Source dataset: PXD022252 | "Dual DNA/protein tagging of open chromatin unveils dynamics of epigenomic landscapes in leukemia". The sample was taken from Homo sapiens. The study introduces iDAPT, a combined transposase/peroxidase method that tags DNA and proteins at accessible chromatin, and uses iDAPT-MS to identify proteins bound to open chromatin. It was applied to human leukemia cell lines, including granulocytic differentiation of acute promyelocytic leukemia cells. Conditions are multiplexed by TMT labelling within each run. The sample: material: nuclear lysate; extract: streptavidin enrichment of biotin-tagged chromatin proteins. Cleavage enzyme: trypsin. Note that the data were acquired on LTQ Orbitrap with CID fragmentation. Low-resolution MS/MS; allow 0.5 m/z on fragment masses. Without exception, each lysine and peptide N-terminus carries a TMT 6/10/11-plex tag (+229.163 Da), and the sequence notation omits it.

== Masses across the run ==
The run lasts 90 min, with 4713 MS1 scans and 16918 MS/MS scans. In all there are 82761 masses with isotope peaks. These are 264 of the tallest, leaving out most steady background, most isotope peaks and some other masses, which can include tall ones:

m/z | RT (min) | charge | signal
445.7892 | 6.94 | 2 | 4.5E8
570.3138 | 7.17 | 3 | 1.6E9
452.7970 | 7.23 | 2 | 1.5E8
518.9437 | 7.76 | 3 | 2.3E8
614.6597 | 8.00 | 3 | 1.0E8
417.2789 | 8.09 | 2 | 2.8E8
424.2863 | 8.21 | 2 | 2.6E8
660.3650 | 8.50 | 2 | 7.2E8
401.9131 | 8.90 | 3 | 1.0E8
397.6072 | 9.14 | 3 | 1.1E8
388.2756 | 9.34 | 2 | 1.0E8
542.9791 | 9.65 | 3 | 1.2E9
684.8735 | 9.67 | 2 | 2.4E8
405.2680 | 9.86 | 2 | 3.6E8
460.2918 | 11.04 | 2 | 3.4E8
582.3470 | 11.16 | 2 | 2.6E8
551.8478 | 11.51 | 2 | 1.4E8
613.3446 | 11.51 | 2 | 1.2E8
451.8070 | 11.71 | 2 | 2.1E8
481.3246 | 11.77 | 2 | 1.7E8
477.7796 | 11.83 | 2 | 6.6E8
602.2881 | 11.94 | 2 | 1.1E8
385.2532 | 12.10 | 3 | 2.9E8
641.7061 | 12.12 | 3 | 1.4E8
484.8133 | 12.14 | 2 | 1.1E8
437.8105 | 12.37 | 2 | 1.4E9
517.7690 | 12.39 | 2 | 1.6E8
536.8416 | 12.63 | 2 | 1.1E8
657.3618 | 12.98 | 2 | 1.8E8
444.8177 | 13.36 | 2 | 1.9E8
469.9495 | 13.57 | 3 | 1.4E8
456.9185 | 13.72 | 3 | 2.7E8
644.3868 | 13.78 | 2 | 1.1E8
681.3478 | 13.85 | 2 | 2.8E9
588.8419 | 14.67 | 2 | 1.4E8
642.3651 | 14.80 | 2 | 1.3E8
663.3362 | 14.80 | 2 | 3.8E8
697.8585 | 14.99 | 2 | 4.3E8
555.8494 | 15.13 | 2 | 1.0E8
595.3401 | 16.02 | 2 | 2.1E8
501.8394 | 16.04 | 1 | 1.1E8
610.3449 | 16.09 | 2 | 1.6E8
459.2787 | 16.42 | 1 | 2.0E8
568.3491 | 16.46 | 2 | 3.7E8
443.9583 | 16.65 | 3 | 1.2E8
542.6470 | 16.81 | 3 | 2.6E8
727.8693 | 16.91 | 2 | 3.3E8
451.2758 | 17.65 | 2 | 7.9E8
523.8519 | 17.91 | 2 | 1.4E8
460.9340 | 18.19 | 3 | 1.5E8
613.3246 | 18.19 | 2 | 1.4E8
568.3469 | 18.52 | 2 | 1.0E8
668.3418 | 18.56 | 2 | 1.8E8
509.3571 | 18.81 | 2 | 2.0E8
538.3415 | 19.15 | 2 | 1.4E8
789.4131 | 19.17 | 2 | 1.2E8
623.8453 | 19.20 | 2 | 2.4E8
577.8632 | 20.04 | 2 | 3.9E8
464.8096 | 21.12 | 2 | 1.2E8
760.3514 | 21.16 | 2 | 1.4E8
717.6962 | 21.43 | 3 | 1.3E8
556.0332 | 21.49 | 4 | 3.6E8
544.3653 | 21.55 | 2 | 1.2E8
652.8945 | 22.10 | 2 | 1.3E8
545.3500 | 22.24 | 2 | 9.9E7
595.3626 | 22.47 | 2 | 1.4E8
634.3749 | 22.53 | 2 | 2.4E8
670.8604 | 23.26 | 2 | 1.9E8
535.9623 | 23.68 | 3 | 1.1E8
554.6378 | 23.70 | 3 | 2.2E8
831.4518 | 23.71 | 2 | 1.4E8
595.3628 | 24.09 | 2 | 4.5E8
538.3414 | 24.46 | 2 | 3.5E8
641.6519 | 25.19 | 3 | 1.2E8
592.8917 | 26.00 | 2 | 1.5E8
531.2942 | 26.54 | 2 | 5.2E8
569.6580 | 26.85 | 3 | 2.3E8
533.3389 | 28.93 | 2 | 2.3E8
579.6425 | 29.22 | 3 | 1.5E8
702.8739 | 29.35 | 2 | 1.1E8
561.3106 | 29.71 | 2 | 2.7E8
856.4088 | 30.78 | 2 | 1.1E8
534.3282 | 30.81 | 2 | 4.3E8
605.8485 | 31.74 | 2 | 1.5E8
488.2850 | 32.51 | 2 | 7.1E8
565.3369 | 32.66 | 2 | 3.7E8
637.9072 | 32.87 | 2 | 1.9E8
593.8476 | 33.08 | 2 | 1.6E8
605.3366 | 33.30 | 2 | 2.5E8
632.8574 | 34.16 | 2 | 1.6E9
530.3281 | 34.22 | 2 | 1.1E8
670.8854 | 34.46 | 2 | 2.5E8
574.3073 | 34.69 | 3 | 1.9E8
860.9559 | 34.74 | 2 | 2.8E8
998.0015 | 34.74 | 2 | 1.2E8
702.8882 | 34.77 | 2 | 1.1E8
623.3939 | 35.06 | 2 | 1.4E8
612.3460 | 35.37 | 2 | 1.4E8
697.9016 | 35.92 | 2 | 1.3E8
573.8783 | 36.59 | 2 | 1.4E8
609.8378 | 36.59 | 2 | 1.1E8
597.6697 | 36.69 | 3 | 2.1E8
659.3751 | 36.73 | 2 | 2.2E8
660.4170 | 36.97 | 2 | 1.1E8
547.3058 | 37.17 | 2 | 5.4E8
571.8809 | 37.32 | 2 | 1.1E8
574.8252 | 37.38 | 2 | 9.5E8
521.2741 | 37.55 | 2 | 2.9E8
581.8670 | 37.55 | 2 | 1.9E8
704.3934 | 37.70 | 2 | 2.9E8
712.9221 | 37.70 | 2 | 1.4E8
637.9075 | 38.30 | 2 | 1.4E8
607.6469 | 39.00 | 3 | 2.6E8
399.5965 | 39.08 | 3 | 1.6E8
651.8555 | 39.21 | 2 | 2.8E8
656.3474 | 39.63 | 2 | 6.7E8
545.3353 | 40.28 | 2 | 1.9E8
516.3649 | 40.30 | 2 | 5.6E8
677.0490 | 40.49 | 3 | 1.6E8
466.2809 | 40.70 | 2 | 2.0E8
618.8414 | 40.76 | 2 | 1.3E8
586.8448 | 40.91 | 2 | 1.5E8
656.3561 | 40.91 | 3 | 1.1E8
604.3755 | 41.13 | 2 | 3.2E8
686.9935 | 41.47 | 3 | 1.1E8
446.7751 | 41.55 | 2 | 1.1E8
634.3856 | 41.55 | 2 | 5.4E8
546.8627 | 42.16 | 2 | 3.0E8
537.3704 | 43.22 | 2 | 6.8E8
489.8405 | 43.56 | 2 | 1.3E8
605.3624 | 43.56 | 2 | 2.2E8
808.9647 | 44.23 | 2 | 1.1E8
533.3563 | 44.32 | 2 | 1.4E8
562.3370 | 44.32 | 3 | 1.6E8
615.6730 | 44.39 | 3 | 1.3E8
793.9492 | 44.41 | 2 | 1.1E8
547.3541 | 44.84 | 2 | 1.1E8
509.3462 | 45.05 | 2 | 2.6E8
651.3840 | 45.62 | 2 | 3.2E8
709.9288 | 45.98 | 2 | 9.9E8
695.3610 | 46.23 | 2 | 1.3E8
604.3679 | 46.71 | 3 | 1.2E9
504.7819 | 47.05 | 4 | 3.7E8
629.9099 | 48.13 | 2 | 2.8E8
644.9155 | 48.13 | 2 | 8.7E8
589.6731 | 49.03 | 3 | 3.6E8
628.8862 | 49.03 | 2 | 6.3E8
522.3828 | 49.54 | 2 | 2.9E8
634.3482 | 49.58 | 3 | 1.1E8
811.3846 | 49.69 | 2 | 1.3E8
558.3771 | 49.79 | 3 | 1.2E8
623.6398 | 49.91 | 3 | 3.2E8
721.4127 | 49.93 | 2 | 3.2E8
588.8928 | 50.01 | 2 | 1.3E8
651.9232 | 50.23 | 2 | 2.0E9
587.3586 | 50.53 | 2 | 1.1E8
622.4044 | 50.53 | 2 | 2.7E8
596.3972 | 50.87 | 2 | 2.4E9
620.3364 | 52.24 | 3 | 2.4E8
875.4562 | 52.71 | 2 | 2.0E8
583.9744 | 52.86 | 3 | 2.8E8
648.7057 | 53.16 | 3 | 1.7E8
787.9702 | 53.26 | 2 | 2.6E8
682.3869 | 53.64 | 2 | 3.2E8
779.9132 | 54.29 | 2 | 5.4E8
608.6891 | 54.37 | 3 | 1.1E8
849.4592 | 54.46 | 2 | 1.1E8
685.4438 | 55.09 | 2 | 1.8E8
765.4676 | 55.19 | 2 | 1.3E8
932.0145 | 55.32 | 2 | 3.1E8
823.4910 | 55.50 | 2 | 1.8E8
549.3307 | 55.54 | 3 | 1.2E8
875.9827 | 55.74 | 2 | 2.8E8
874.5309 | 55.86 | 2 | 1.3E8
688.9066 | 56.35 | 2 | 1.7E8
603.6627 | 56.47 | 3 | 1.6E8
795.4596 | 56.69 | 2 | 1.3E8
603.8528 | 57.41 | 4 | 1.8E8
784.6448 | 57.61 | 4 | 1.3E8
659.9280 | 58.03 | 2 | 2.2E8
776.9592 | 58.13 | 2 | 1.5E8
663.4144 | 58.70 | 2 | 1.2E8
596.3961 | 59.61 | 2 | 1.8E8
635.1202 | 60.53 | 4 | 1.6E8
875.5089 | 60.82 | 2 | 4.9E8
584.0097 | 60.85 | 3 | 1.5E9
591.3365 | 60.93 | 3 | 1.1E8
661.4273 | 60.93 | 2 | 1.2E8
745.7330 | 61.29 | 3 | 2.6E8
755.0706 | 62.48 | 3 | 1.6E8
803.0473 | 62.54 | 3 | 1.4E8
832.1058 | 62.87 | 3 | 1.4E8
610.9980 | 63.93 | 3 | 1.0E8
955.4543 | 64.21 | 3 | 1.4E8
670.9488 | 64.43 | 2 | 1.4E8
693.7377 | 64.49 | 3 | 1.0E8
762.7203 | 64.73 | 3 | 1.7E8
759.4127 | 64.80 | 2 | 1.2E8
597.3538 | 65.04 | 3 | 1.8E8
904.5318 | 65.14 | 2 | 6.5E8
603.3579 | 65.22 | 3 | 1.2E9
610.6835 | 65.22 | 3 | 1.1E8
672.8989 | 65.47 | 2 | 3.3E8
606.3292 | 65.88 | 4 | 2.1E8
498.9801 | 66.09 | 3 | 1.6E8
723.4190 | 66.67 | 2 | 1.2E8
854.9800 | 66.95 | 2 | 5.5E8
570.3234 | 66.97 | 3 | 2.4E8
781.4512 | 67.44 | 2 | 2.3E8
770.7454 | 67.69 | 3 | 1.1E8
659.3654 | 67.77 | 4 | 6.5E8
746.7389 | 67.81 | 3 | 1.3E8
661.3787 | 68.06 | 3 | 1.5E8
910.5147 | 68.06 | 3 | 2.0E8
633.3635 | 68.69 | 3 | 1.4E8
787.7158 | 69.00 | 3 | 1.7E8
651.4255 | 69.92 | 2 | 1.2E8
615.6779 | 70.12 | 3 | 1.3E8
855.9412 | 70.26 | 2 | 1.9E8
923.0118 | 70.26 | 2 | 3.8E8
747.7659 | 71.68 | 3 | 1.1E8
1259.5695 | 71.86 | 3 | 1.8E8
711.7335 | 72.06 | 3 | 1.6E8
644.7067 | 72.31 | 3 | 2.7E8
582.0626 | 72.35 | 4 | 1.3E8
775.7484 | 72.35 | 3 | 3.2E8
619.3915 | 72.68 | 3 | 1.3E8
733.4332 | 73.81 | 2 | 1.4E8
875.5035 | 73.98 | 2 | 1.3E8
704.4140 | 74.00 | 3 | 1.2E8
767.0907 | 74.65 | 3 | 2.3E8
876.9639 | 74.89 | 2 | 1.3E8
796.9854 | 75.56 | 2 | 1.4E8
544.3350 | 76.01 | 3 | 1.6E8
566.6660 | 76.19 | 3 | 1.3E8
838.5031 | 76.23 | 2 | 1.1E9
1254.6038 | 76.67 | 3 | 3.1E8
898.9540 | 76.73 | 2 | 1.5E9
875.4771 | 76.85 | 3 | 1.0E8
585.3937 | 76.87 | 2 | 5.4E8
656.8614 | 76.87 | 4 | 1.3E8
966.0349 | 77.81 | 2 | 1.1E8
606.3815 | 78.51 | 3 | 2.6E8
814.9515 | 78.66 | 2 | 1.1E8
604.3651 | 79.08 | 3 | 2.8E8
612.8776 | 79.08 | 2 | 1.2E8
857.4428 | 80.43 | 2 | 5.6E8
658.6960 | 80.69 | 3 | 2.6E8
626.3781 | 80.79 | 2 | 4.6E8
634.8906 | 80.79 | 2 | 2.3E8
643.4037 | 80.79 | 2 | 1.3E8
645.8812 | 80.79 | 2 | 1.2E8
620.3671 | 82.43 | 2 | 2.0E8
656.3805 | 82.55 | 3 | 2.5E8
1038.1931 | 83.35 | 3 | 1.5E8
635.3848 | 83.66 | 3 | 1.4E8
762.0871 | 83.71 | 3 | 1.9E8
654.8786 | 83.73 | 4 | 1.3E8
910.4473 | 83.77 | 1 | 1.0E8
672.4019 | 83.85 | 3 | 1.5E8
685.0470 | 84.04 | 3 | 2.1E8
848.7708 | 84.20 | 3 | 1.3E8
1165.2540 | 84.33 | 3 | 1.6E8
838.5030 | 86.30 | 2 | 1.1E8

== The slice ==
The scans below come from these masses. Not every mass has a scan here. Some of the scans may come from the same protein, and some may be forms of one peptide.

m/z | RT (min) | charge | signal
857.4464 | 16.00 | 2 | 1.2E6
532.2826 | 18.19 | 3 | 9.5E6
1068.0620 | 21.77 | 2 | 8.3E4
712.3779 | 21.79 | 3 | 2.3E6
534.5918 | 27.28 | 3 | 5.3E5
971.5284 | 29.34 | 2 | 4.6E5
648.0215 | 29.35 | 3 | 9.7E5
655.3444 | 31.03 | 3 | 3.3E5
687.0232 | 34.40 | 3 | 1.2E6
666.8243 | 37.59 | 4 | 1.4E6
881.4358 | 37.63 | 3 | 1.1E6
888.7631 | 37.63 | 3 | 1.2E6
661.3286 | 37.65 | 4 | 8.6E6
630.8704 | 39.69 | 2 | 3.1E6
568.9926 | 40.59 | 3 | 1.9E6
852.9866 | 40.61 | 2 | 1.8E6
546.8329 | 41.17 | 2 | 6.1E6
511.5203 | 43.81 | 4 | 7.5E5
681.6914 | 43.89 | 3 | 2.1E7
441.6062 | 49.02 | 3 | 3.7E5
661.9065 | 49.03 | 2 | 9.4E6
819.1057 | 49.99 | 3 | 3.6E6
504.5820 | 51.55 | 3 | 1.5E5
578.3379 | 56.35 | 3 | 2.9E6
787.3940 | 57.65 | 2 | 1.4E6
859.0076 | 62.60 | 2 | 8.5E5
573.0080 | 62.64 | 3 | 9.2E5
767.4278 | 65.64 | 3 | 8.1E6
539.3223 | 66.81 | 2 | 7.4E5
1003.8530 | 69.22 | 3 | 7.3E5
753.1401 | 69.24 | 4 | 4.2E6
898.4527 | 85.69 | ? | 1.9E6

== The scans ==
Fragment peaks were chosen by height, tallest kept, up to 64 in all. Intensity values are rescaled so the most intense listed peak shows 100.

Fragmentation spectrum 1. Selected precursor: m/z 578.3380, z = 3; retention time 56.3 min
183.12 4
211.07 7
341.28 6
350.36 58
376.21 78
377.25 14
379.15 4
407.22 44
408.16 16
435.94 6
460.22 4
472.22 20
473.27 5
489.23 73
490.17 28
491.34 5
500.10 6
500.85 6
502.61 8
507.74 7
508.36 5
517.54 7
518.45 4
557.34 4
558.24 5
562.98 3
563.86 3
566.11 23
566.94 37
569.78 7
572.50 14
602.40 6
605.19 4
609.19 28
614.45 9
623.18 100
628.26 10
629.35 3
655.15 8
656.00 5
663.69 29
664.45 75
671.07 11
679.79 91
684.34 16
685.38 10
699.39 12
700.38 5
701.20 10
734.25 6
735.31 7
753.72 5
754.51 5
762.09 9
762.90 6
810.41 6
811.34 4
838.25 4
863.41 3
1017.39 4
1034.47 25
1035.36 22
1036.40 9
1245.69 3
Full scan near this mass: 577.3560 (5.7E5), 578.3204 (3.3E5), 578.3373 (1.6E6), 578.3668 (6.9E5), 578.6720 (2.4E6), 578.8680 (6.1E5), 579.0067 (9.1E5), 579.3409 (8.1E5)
Peak annotations: 376.21: y1, 377.25: y1 isotope, 379.15: b5 2+, 435.94: b6 2+, 472.22: y2-NH3, 473.27: y2-NH3 isotope, 489.23: y2, 490.17: y2 isotope, 566.11: y8 2+, 572.50: p-H2O 3+, 602.40: y3-H2O, 614.45: y9 2+, 623.18: b9 2+, 671.07: y10 2+, 679.79: b10 2+, 735.31: y4, 863.41: y5
Assignment: YLPGPLQDMLK [confident, 99%]

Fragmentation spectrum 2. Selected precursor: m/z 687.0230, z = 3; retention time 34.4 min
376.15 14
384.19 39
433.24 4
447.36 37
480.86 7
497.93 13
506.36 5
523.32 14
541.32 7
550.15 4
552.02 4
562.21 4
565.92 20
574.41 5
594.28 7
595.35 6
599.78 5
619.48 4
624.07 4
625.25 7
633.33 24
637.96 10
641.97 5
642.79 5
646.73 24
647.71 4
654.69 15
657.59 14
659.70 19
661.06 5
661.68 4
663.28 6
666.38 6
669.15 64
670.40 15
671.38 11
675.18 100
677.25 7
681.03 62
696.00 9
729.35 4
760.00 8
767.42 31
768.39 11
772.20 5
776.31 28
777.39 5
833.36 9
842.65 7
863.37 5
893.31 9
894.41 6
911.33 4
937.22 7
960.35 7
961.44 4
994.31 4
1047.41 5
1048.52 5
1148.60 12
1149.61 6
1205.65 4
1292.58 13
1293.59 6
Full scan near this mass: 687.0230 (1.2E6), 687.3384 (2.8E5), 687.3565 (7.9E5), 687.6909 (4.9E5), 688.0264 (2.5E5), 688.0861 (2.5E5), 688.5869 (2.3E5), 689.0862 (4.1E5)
Peak annotations: 376.15: y1, 384.19: y4 2+, 480.86: b7 2+, 497.93: y7-H2O 2+, 523.32: y2, 565.92: b9-H2O 2+, 633.33: y10-H2O 2+, 637.96: b11-H2O 2+, 646.73: b11 2+, 670.40: y3, 681.03: p-H2O 3+, 767.42: y4, 768.39: y4 isotope, 776.31: b5, 777.39: b5 isotope, 833.36: b14-H2O 2+, 1148.60: b9, 1149.61: b9 isotope, 1205.65: b10, 1292.58: b11, 1293.59: b11 isotope
Assignment: VQMTSPSSTGSPM[Oxidation]FK [confident, 99%]

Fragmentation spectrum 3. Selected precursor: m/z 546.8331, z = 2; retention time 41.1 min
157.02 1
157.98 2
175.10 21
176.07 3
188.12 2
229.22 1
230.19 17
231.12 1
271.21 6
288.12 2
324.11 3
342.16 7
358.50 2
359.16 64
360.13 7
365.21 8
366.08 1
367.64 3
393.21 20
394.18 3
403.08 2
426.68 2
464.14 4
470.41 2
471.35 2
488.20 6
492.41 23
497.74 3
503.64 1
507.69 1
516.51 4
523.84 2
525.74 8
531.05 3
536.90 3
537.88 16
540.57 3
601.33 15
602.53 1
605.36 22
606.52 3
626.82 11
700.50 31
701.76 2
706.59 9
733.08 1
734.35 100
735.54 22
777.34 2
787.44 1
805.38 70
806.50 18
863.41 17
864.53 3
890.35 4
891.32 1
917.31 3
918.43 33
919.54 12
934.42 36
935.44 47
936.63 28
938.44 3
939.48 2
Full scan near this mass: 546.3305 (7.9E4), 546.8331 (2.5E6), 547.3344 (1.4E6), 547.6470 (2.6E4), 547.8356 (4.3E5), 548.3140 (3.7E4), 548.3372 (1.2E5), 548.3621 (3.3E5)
Peak annotations: 157.98: y1-NH3, 175.10: y1, 271.21: y2-NH3, 359.16: y3, 360.13: y3 isotope, 365.21: a1, 393.21: b1, 394.18: b1 isotope, 464.14: a2, 488.20: y4, 492.41: b2, 537.88: p-H2O 2+, 601.33: y5, 602.53: y5 isotope, 605.36: b3, 606.52: b3 isotope, 700.50: y6, 734.35: b4, 735.54: b4 isotope, 805.38: b5, 806.50: b5 isotope, 918.43: b6, 919.54: b6 isotope
Assignment: YVLEALR [confident, 99%]

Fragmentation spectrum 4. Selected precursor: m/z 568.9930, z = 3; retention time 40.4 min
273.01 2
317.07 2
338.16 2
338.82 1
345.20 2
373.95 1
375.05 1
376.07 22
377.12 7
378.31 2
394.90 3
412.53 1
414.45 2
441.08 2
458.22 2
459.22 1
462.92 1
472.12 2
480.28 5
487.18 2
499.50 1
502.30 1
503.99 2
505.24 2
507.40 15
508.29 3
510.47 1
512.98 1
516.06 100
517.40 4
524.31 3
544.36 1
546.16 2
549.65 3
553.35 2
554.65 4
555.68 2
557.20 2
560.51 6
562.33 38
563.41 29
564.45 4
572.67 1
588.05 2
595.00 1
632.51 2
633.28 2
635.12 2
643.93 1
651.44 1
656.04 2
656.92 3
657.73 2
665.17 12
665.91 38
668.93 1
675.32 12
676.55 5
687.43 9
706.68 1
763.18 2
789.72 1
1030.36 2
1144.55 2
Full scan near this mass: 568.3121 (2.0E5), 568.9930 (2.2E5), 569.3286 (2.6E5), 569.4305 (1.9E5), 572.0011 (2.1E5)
Peak annotations: 338.16: y3 2+, 376.07: y1, 377.12: y1 isotope, 394.90: b6 2+, 480.28: b8 2+, 516.06: b9 2+, 562.33: y2, 665.17: b11 2+, 675.32: y3, 687.43: b5
Assignment: SPSSVTGNALWK [confident, 99%]

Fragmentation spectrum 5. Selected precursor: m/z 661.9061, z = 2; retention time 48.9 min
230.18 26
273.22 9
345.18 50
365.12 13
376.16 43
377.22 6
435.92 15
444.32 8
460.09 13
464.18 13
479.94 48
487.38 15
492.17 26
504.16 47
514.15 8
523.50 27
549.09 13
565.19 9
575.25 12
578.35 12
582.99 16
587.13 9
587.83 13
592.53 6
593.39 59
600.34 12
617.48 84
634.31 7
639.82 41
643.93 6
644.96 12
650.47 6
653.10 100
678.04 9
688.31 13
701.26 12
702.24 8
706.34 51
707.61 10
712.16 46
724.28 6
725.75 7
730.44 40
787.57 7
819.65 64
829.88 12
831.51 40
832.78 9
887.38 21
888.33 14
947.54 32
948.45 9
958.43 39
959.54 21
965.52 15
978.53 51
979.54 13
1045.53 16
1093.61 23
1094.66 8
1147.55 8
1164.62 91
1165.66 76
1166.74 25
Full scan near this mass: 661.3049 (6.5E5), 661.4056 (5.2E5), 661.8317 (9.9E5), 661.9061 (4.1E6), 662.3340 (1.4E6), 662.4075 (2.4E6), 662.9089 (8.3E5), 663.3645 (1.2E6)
Peak annotations: 345.18: b1, 376.16: y1, 377.22: y1 isotope, 464.18: a2, 492.17: b2, 504.16: y2, 565.19: a3, 575.25: b3-H2O, 593.39: b3, 600.34: y3-NH3, 617.48: y3, 653.10: p-H2O 2+, 688.31: b4-H2O, 706.34: b4, 730.44: y4, 819.65: b5, 831.51: y5, 947.54: b6, 948.45: b6 isotope, 978.53: y6, 979.54: y6 isotope
Assignment: DFTILQK [confident, 99%]

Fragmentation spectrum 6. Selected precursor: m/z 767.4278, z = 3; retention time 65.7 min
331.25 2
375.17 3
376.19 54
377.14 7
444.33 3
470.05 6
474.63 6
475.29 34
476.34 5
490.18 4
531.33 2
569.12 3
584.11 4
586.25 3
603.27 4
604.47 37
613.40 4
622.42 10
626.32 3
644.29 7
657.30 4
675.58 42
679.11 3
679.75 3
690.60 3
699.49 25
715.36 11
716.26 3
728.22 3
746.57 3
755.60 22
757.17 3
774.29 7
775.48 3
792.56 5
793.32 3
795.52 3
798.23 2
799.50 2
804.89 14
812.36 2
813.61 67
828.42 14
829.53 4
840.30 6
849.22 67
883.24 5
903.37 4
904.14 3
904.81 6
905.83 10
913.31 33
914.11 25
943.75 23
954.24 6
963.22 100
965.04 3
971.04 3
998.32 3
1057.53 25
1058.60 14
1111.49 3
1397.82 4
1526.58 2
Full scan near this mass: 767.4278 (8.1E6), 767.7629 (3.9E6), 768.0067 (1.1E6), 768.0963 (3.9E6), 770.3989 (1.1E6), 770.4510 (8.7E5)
Peak annotations: 331.25: b1, 376.19: y1, 377.14: y1 isotope, 444.33: b2, 475.29: y2, 476.34: y2 isotope, 531.33: b3, 586.25: y3-H2O, 604.47: y3, 622.42: y9 2+, 644.29: b4, 657.30: y4-H2O, 675.58: y4, 699.49: b11 2+, 715.36: b5, 716.26: b5 isotope, 774.29: y5, 775.48: y5 isotope, 804.89: b13-H2O 2+ or b13-NH3 2+, 813.61: b13 2+, 828.42: b6, 829.53: b6 isotope, 849.22: b14 2+, 903.37: y6, 913.31: b15 2+, 963.22: b16 2+, 1057.53: b8, 1058.60: b8 isotope, 1397.82: b11, 1526.58: b12
Assignment: TLSLALDNPNEEVAEVK [confident, 99%]

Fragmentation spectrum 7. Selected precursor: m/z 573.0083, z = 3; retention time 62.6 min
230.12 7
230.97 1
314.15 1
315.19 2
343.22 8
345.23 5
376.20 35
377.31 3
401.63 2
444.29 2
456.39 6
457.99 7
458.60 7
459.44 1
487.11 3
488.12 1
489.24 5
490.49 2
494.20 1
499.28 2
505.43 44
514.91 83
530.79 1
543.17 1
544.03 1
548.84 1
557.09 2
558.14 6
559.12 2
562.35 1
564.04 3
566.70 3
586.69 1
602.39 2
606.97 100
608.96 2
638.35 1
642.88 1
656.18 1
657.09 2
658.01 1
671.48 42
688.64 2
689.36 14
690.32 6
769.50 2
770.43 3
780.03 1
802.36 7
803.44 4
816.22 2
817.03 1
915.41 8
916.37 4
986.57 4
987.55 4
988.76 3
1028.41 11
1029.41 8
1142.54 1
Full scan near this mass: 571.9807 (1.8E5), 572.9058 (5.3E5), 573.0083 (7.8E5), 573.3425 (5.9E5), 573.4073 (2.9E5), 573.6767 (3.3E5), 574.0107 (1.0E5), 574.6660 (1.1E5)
Peak annotations: 376.20: y1, 377.31: y1 isotope, 444.29: b2, 505.43: y2, 514.91: b8 2+, 606.97: b10 2+, 671.48: b11 2+, 689.36: y4, 690.32: y4 isotope, 802.36: y5, 803.44: y5 isotope, 816.22: b6, 817.03: b6 isotope, 915.41: b7, 916.37: b7 isotope, 1028.41: b8, 1029.41: b8 isotope
Assignment: DVIGSDVLLAEK [confident, 99%]

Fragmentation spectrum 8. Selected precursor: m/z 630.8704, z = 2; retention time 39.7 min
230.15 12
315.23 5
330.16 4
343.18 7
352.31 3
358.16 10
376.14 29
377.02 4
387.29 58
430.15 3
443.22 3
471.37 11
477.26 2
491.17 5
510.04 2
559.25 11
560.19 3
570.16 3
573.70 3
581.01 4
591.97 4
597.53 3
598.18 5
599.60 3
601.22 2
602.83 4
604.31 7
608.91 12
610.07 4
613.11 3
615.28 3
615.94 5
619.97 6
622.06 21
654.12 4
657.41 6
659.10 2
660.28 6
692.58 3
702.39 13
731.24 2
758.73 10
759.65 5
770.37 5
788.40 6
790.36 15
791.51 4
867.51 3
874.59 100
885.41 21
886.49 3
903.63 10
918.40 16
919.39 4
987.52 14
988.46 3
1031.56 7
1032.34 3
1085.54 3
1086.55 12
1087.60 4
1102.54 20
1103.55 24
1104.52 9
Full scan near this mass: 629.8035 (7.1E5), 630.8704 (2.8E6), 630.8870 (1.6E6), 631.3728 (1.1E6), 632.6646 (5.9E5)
Peak annotations: 315.23: a1, 343.18: b1, 387.29: y3, 430.15: b2, 559.25: b3, 560.19: b3 isotope, 601.22: y5, 622.06: p-H2O 2+, 660.28: b4, 702.39: y6, 874.59: b6, 918.40: y8, 919.39: y8 isotope, 987.52: b7, 988.46: b7 isotope, 1086.55: b8, 1087.60: b8 isotope
Assignment: LSETVDLVR [confident, 99%]

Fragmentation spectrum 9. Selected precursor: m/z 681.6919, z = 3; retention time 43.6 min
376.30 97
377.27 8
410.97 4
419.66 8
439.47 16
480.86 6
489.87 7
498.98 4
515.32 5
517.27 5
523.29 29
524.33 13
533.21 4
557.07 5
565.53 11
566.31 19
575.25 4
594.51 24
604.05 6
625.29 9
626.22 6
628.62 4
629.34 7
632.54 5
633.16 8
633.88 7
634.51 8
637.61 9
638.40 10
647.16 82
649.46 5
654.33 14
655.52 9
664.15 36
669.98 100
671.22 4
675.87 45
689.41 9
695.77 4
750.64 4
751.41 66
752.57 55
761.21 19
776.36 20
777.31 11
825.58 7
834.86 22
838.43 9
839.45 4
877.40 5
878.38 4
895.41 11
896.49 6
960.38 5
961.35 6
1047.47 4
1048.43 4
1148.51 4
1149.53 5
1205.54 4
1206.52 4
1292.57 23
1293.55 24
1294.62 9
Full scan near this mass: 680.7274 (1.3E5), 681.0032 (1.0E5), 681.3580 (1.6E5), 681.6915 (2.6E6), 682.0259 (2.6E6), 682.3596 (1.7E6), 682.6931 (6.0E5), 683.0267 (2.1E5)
Relative to scan 2, the neutral mass is about 15.99 Da lighter. Shared peaks include scan 2's b5, b7 2+, b9, b10, b11, b11 2+, y1 and y2. Moved by the same mass: scan 2's y3 to 654.33, y4 to 751.41.
Peak annotations: 376.30: y1, 377.27: y1 isotope, 419.66: y5 2+, 480.86: b7 2+, 515.32: b8-H2O 2+, 523.29: y2, 594.51: b10-H2O 2+, 625.29: y10-H2O 2+, 634.51: y10 2+, 647.16: b11 2+, 654.33: y3, 675.87: p-H2O 3+, 689.41: b4, 751.41: y4, 761.21: b13 2+, 776.36: b5, 777.31: b5 isotope, 834.86: b14 2+, 838.43: y5, 839.45: y5 isotope, 877.40: y6-H2O, 895.41: y6, 896.49: y6 isotope, 960.38: b7, 1047.47: b8, 1148.51: b9, 1205.54: b10, 1292.57: b11
Assignment: VQMTSPSSTGSPMFK [confident, 99%]

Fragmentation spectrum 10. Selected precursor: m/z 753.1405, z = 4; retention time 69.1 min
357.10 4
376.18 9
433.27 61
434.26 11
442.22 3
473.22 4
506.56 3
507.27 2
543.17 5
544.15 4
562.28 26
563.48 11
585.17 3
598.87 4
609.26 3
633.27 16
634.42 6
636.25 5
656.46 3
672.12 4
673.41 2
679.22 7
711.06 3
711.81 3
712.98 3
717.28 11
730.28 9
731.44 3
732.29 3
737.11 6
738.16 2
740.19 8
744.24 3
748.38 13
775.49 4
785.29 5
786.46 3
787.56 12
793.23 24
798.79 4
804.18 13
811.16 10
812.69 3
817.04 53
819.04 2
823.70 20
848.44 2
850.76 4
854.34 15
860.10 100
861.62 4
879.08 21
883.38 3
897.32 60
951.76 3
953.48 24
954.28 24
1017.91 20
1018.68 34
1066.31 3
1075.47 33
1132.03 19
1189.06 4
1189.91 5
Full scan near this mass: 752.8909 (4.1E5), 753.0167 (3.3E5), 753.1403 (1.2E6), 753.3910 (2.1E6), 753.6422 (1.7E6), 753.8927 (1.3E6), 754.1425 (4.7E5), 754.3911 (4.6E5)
Peak annotations: 376.18: y1, 433.27: y2, 434.26: y2 isotope, 442.22: b6 2+, 562.28: y3, 609.26: y9 2+, 633.27: y4, 634.42: y4 isotope, 717.28: b17 3+, 748.38: y5, 775.49: b12 2+, 793.23: b19 3+, 804.18: b13 2+, 817.04: b20 3+, 860.10: b21 3+, 879.08: b22 3+, 883.38: b6, 897.32: b14 2+, 953.48: b15 2+, 1017.91: b16 2+, 1075.47: b17 2+, 1132.03: b18 2+, 1189.06: b19 2+
Assignment: HQAFVAELASHEGWLENIDAEGK [confident, 99%]

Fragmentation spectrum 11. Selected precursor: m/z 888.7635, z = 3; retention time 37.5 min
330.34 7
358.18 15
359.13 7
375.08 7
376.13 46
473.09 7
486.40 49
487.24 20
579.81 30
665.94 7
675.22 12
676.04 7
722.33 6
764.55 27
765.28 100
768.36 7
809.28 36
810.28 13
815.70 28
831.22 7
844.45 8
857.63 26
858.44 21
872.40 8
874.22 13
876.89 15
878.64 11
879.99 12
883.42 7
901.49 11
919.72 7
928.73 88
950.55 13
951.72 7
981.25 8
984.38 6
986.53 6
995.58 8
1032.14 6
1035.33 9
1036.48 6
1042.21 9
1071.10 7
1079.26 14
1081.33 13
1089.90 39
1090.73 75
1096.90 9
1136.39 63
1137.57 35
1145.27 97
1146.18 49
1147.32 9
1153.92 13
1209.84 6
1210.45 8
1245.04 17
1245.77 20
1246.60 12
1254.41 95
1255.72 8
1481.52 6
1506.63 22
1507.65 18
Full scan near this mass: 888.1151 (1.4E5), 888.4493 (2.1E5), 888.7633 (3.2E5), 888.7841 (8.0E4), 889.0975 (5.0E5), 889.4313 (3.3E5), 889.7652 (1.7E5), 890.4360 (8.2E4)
Peak annotations: 358.18: b1 or y1-H2O, 376.13: y1, 473.09: y2-H2O, 486.40: b2, 487.24: b2 isotope, 665.94: y11 2+, 675.22: y4, 722.33: y12 2+, 765.28: b11 2+, 809.28: b5, 810.28: b5 isotope, 815.70: y13 2+, 857.63: b13 2+, 879.99: y14 2+, 901.49: b14 2+, 928.73: y15 2+, 950.55: y7, 986.53: b16-H2O 2+, 995.58: b16 2+, 1035.33: b7, 1036.48: b7 isotope, 1079.26: y8, 1089.90: y18 2+, 1136.39: y9, 1137.57: y9 isotope, 1145.27: b19 2+, 1153.92: y19 2+
Assignment: QQPPEPEWIGDGESTSPSDK and a sodium ion in place of a proton (+21.982 Da), position not fixed by the fragments [probable, 90%]

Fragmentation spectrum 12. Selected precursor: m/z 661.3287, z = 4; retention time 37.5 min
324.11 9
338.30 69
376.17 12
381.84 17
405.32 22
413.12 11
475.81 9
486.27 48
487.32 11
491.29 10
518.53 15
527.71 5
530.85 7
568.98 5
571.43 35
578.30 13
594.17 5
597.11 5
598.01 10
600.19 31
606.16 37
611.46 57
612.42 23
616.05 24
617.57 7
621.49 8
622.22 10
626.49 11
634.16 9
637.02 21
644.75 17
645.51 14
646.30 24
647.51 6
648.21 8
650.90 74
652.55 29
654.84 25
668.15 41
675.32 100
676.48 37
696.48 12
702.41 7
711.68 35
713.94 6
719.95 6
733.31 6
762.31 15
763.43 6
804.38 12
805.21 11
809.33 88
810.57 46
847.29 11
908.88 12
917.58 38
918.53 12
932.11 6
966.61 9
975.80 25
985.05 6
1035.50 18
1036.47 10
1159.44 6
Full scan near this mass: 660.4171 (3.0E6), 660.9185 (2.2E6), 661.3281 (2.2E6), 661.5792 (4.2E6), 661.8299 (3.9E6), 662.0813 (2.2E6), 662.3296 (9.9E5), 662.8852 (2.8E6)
Compared with scan 11, the neutral mass is about 21.98 Da lighter. Recurring here: scan 11's b2, b5, b7, y1 and y4. Moved by the same mass, divided by the ion's charge: scan 11's y11 2+ to 654.84, y12 2+ to 711.68, y13 2+ to 804.38, y15 2+ to 917.58.
Peak annotations: 338.30: y4 2+, 376.17: y1, 381.84: y5 2+, 475.81: y7 2+, 486.27: b2, 487.32: b2 isotope, 491.29: y2, 568.98: y9 2+, 578.30: y3, 611.46: b8 2+, 626.49: y10 2+, 654.84: y11 2+, 675.32: y4, 676.48: y4 isotope, 696.48: b10 2+, 702.41: y12-H2O 2+, 711.68: y12 2+, 762.31: y5, 763.43: y5 isotope, 804.38: y13 2+, 809.33: b5, 847.29: b13 2+, 917.58: y15 2+, 932.11: b15-H2O 2+, 1035.50: b7, 1036.47: b7 isotope
Assignment: QQPPEPEWIGDGESTSPSDK [confident, 99%]

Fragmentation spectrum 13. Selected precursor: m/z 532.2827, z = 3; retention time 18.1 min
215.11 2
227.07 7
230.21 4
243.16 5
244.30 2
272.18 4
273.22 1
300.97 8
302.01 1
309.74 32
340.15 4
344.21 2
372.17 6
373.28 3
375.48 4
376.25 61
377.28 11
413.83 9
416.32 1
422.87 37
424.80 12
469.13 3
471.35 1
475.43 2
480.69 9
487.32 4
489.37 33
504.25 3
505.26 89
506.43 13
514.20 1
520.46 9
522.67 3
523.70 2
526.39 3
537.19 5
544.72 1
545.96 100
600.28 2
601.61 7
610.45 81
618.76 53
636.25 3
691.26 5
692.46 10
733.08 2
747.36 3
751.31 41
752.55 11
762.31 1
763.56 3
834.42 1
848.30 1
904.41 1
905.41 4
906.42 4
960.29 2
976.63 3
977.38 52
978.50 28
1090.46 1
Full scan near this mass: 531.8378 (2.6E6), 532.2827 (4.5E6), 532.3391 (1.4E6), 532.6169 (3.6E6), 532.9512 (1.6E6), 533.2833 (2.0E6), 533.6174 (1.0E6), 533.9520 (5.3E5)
Peak annotations: 309.74: y3 2+, 376.25: y1, 377.28: y1 isotope, 413.83: y5-H2O 2+, 422.87: y5 2+, 424.80: b5 2+, 480.69: y6 2+ or b6-H2O 2+, 487.32: y2-H2O, 489.37: b6 2+, 504.25: b2-H2O, 505.26: y2, 506.43: y2 isotope, 526.39: p-H2O 3+, 545.96: b7 2+, 610.45: b8 2+, 636.25: b3, 747.36: y4, 751.31: b4, 977.38: b6, 978.50: b6 isotope, 1090.46: b7
Assignment: YENDPELEK [confident, 99%]

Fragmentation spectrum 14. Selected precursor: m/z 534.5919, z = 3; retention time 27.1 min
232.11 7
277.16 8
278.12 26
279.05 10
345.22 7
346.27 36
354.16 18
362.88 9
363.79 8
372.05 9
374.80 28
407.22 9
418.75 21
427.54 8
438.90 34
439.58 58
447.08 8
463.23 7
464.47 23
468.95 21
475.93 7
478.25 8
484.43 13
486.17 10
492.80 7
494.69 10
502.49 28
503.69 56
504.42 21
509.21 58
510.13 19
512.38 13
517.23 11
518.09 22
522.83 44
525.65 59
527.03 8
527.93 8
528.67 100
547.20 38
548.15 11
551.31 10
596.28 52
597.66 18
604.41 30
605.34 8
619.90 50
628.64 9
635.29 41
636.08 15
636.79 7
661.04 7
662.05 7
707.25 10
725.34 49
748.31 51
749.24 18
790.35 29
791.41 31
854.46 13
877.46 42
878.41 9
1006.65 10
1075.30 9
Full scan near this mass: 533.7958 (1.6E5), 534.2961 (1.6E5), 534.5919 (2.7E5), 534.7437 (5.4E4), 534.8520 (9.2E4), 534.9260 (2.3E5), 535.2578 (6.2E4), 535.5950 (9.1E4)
Peak annotations: 232.11: y2, 346.27: y3, 354.16: y6-H2O 2+, 418.75: y7-H2O 2+, 439.58: b5 2+, 478.25: a2, 484.43: y8 2+, 503.69: b6 2+, 509.21: y4, 510.13: y4 isotope, 528.67: p-H2O 3+, 547.20: b7 2+, 596.28: y5, 619.90: b8-H2O 2+, 635.29: b3, 725.34: y6, 748.31: b4, 749.24: b4 isotope, 854.46: y7, 877.46: b5, 878.41: b5 isotope
Assignment: EFELEESYNGR [confident, 99%]

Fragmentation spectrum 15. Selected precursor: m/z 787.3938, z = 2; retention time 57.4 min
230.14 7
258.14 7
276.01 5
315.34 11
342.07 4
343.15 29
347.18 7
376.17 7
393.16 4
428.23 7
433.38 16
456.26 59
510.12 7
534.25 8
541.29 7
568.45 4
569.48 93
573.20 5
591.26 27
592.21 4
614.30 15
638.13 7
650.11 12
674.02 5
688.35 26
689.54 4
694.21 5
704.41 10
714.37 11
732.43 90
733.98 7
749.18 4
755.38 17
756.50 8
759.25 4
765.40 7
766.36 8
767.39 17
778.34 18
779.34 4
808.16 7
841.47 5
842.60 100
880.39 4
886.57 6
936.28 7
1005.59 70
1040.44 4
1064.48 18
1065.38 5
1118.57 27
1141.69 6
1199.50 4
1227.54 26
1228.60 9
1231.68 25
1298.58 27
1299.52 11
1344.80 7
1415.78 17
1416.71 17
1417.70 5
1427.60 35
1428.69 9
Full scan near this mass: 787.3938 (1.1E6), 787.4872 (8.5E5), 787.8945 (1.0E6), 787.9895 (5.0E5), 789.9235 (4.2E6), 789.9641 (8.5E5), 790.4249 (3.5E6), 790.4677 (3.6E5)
Peak annotations: 258.14: y2-H2O, 276.01: y2, 343.15: b1, 347.18: y3, 510.12: y4, 638.13: y5, 694.21: b4, 749.18: y6-NH3, 766.36: y6, 778.34: p-H2O 2+, 880.39: y7, 1064.48: b7, 1065.38: b7 isotope, 1199.50: a8, 1227.54: b8, 1228.60: b8 isotope, 1298.58: b9, 1299.52: b9 isotope, 1427.60: b10, 1428.69: b10 isotope
Assignment: IGFFNQQYAEQ [confident, 99%]

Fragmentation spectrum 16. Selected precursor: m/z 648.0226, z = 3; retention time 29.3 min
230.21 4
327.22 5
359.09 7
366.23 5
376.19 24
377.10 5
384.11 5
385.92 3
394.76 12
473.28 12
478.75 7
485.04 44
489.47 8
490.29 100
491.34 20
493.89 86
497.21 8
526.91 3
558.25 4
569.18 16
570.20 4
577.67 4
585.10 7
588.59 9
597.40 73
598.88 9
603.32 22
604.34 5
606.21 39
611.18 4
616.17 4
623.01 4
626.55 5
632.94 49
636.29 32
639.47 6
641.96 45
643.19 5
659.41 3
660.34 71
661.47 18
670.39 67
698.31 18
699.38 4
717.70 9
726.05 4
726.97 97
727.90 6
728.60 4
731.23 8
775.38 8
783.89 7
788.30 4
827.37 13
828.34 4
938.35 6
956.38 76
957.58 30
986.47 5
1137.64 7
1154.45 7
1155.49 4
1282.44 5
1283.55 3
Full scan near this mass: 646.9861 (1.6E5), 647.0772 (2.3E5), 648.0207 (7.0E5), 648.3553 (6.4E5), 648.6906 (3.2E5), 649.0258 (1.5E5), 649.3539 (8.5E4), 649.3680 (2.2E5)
Peak annotations: 366.23: y5 2+, 376.19: y1, 377.10: y1 isotope, 394.76: y6 2+, 473.28: y2-NH3, 490.29: y2, 491.34: y2 isotope, 493.89: y8 2+, 558.25: y9 2+, 569.18: b3, 570.20: b3 isotope, 577.67: b8 2+, 597.40: b9-H2O 2+, 603.32: y3, 604.34: y3 isotope, 606.21: b9 2+, 632.94: b10-H2O 2+, 660.34: y4, 661.47: y4 isotope, 670.39: b11 2+, 698.31: b4, 699.38: b4 isotope, 717.70: b12-H2O 2+, 726.97: b12 2+, 731.23: y5, 775.38: b13-H2O 2+ or b13-NH3 2+, 788.30: y6, 827.37: b5, 828.34: b5 isotope, 938.35: b6-H2O, 956.38: b6, 986.47: y8, 1154.45: b8, 1155.49: b8 isotope, 1282.44: b10, 1283.55: b10 isotope
Assignment: EPIEEEPTGAGLNK [confident, 99%]

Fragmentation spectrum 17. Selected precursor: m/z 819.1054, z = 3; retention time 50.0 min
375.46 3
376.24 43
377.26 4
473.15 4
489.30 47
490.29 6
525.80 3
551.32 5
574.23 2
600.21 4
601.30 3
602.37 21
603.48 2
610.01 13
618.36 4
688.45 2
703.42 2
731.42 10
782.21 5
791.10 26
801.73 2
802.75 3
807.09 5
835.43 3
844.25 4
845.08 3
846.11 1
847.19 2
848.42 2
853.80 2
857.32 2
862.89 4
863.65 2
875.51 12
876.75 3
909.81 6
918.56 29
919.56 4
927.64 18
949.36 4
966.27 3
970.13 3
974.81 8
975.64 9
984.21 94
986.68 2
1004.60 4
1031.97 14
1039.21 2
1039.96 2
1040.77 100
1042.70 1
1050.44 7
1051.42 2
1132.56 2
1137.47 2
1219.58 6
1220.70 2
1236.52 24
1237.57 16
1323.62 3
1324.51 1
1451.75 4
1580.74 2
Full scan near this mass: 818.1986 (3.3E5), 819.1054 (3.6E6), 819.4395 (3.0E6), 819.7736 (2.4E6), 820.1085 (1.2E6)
Peak annotations: 376.24: y1, 377.26: y1 isotope, 473.15: b3, 489.30: y2, 490.29: y2 isotope, 574.23: b4, 602.37: y3, 603.48: y3 isotope, 610.01: b10-H2O 2+ or y9 2+, 688.45: b5, 731.42: y4, 791.10: b13 2+, 835.43: b6, 862.89: b15 2+, 875.51: y6, 918.56: b16-H2O 2+, 927.64: b16 2+, 949.36: b7, 974.81: b17-H2O 2+, 984.21: b17 2+, 1004.60: y7, 1031.97: b18-H2O 2+ or b18-NH3 2+, 1040.77: b18 2+, 1050.44: b8, 1051.42: b8 isotope, 1132.56: y8, 1137.47: b9, 1219.58: y9, 1220.70: y9 isotope, 1236.52: b10, 1237.57: b10 isotope, 1323.62: b11, 1324.51: b11 isotope, 1451.75: b12, 1580.74: b13
Assignment: SGVTNFNTSVSQEGSEIIK [confident, 99%]

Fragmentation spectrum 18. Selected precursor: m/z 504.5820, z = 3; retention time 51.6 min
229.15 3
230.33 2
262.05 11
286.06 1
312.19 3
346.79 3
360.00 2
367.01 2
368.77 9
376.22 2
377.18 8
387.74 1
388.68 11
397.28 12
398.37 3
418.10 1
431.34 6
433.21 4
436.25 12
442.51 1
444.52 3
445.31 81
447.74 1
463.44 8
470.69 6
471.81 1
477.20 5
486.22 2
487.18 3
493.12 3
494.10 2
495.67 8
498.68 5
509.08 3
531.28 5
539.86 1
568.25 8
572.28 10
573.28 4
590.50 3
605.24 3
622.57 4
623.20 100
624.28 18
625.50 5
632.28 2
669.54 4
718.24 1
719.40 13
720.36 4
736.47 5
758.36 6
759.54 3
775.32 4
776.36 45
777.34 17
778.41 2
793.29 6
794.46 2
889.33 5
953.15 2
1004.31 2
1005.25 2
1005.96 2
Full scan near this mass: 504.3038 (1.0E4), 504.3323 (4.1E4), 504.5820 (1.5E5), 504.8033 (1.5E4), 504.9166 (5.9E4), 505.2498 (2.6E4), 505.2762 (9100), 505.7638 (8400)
Peak annotations: 262.05: y2, 312.19: y5 2+, 368.77: y6 2+, 377.18: y3, 397.28: y7 2+, 436.25: b6-H2O 2+, 445.31: b6 2+, 470.69: y8 2+, 568.25: b8 2+, 572.28: b3, 573.28: b3 isotope, 605.24: y5-H2O, 623.20: y5, 624.28: y5 isotope, 719.40: b4, 720.36: b4 isotope, 758.36: b5-H2O, 759.54: b5-H2O isotope, 775.32: y7-H2O, 776.36: b5, 777.34: b5 isotope, 793.29: y7, 794.46: y7 isotope
Assignment: NLDFGIDMDSR [confident, 99%]

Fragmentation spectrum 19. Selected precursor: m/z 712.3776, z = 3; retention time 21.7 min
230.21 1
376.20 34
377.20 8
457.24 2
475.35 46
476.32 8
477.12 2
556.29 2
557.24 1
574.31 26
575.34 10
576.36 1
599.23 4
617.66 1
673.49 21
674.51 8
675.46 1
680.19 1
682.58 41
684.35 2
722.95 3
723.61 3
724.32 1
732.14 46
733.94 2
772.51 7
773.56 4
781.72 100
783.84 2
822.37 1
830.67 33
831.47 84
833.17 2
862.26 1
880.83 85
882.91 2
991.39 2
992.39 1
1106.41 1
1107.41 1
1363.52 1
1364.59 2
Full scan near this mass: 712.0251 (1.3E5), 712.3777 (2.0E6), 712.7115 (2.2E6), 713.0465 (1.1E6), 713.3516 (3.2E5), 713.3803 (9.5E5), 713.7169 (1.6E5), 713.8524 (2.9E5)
Peak annotations: 376.20: y1, 377.20: y1 isotope, 475.35: y2, 476.32: y2 isotope, 556.29: y3-H2O, 574.31: y3, 575.34: y3 isotope, 673.49: y4, 674.51: y4 isotope, 682.58: b10 2+, 722.95: b11-H2O 2+, 732.14: b11 2+, 772.51: y5, 773.56: y5 isotope, 781.72: b12 2+, 830.67: b13 2+, 880.83: b14 2+, 991.39: b7, 992.39: b7 isotope, 1106.41: b8, 1363.52: b10
Assignment: SSENSQEDQEVVVVK [confident, 99%]

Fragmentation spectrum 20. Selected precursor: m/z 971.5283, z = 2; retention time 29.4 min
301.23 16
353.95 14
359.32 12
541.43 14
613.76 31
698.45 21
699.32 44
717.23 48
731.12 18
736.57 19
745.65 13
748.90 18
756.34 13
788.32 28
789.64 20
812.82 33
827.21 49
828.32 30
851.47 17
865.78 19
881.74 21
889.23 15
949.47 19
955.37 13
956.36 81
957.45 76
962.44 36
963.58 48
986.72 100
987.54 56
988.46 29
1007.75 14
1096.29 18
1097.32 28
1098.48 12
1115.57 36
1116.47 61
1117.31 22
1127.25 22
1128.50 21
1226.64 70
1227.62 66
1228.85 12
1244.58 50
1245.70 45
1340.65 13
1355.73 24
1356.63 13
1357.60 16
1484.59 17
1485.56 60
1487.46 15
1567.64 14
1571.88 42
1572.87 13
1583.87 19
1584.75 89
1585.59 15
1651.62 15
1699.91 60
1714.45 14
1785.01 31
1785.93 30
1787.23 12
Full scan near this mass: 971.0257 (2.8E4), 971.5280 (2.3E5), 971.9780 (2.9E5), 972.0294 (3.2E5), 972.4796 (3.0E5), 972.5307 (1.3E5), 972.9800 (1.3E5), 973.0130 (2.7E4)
The same neutral mass as scan 16, at another charge and at about the same time. Recurring here: that scan's b4, b6 and y6.
Peak annotations: 359.32: b1 or y1-NH3, 541.43: a3, 698.45: b4, 788.32: y6, 956.36: b6, 962.44: p-H2O 2+, 1115.57: y9, 1244.58: y10, 1245.70: y10 isotope, 1583.87: y13
Assignment: EPIEEEPTGAGLNK [confident, 99%]

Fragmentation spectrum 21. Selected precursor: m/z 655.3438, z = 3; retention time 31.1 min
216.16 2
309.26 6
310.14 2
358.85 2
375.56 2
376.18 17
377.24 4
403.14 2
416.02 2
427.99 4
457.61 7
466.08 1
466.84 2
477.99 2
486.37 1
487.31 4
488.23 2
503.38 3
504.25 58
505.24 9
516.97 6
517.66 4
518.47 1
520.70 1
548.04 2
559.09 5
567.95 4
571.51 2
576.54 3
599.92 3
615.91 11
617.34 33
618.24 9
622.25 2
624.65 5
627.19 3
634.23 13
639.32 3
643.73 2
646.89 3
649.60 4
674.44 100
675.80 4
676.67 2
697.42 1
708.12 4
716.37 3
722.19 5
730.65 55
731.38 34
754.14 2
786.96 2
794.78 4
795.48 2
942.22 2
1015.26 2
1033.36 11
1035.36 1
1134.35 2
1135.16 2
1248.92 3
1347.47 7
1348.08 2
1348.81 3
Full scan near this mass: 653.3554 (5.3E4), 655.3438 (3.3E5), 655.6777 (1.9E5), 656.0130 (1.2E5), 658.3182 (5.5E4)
Peak annotations: 309.26: y3 2+, 358.85: y4 2+, 376.18: y1, 377.24: y1 isotope, 487.31: y2-NH3, 504.25: y2, 505.24: y2 isotope, 615.91: b9-H2O 2+, 617.34: y3, 618.24: y3 isotope, 624.65: b9 2+, 674.44: b10 2+, 716.37: y4, 730.65: b11 2+, 1033.36: b7, 1134.35: b8, 1135.16: b8 isotope, 1347.47: b10
Assignment: ETEN[Deamidated]DDVTNVIQK [probable, 90%]

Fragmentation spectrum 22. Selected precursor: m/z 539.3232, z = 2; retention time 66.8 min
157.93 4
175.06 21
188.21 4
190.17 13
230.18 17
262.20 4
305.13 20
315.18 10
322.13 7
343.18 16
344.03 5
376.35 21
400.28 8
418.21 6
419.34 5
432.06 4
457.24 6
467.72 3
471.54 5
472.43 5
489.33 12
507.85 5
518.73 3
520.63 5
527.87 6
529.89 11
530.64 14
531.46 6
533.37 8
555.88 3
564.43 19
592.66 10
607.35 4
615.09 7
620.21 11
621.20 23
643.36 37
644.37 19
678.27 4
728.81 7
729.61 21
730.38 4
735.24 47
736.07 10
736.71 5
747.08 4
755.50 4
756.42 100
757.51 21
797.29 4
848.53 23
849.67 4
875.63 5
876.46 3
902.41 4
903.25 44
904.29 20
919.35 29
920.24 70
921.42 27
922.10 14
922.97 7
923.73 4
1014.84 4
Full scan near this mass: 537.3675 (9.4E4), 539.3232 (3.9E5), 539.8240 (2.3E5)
Peak annotations: 157.93: y1-NH3, 175.06: y1, 305.13: y2-NH3, 315.18: a1, 322.13: y2, 343.18: b1, 400.28: b2, 418.21: y3-NH3, 457.24: b3, 621.20: y4, 643.36: b4, 644.37: b4 isotope, 678.27: y5, 735.24: y6, 736.07: y6 isotope, 756.42: b5, 757.51: b5 isotope
Assignment: LGGWLFR [confident, 99%]

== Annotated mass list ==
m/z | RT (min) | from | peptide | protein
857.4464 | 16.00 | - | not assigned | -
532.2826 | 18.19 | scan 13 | YENDPELEK | ADI1
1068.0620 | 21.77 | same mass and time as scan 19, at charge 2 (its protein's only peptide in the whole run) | SSENSQEDQEVVVVK | ARHGAP18 (rests on one peptide)
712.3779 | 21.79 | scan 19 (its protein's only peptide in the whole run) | SSENSQEDQEVVVVK | ARHGAP18 (rests on one peptide)
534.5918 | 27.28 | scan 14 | EFELEESYNGR | FKBP15
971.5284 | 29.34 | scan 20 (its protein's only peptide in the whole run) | EPIEEEPTGAGLNK | SDE2 (rests on one peptide)
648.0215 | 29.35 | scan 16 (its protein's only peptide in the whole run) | EPIEEEPTGAGLNK | SDE2 (rests on one peptide)
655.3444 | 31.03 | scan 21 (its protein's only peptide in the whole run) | ETEN[Deamidated]DDVTNVIQK | IPO8 (rests on one peptide)
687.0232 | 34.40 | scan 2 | VQMTSPSSTGSPM[Oxidation]FK | NUP153
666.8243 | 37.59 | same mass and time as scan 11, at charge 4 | QQPPEPEWIGDGESTSPSDK plus a sodium ion in place of a proton (+21.982 Da), site not determined | ABCF1
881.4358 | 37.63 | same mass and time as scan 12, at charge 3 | QQPPEPEWIGDGESTSPSDK | ABCF1
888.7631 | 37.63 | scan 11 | QQPPEPEWIGDGESTSPSDK, carrying a sodium ion in place of a proton (+21.982 Da) at an undetermined site | ABCF1
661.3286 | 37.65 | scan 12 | QQPPEPEWIGDGESTSPSDK | ABCF1
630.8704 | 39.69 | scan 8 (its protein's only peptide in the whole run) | LSETVDLVR | C6orf89 (rests on one peptide)
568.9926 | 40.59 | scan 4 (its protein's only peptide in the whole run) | SPSSVTGNALWK | TERF2IP (rests on one peptide)
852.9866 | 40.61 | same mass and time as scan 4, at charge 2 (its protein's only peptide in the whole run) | SPSSVTGNALWK | TERF2IP (rests on one peptide)
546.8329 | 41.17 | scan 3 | YVLEALR | CNOT1
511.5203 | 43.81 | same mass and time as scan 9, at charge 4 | VQMTSPSSTGSPMFK | NUP153
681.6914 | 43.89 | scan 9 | VQMTSPSSTGSPMFK | NUP153
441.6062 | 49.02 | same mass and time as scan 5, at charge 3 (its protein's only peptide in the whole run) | DFTILQK | ODF2 (rests on one peptide)
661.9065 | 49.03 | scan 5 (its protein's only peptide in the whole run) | DFTILQK | ODF2 (rests on one peptide)
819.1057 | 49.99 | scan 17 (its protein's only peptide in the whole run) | SGVTNFNTSVSQEGSEIIK | ZNF292 (rests on one peptide)
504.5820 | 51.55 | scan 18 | NLDFGIDMDSR | ABCF1
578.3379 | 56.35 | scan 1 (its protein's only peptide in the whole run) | YLPGPLQDMLK | CPLX1 (rests on one peptide)
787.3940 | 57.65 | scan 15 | IGFFNQQYAEQ | ABCF1
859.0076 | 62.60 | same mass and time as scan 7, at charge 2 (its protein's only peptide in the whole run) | DVIGSDVLLAEK | TBC1D25 (rests on one peptide)
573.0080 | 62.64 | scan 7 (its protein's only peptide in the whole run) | DVIGSDVLLAEK | TBC1D25 (rests on one peptide)
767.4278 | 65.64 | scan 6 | TLSLALDNPNEEVAEVK | ASPM
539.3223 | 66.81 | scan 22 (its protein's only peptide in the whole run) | LGGWLFR | HSD3B7 (rests on one peptide)
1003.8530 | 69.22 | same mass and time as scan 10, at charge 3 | HQAFVAELASHEGWLENIDAEGK | SPTB
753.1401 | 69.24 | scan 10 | HQAFVAELASHEGWLENIDAEGK | SPTB
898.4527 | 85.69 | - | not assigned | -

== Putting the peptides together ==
- Scans 11, 12, 15 and 18: 3 peptides of ATP-binding cassette sub-family F member 1 (ABCF1, Q8NE71). These scans cover residues 7-26, 643-653 and 690-700 of its 845 residues.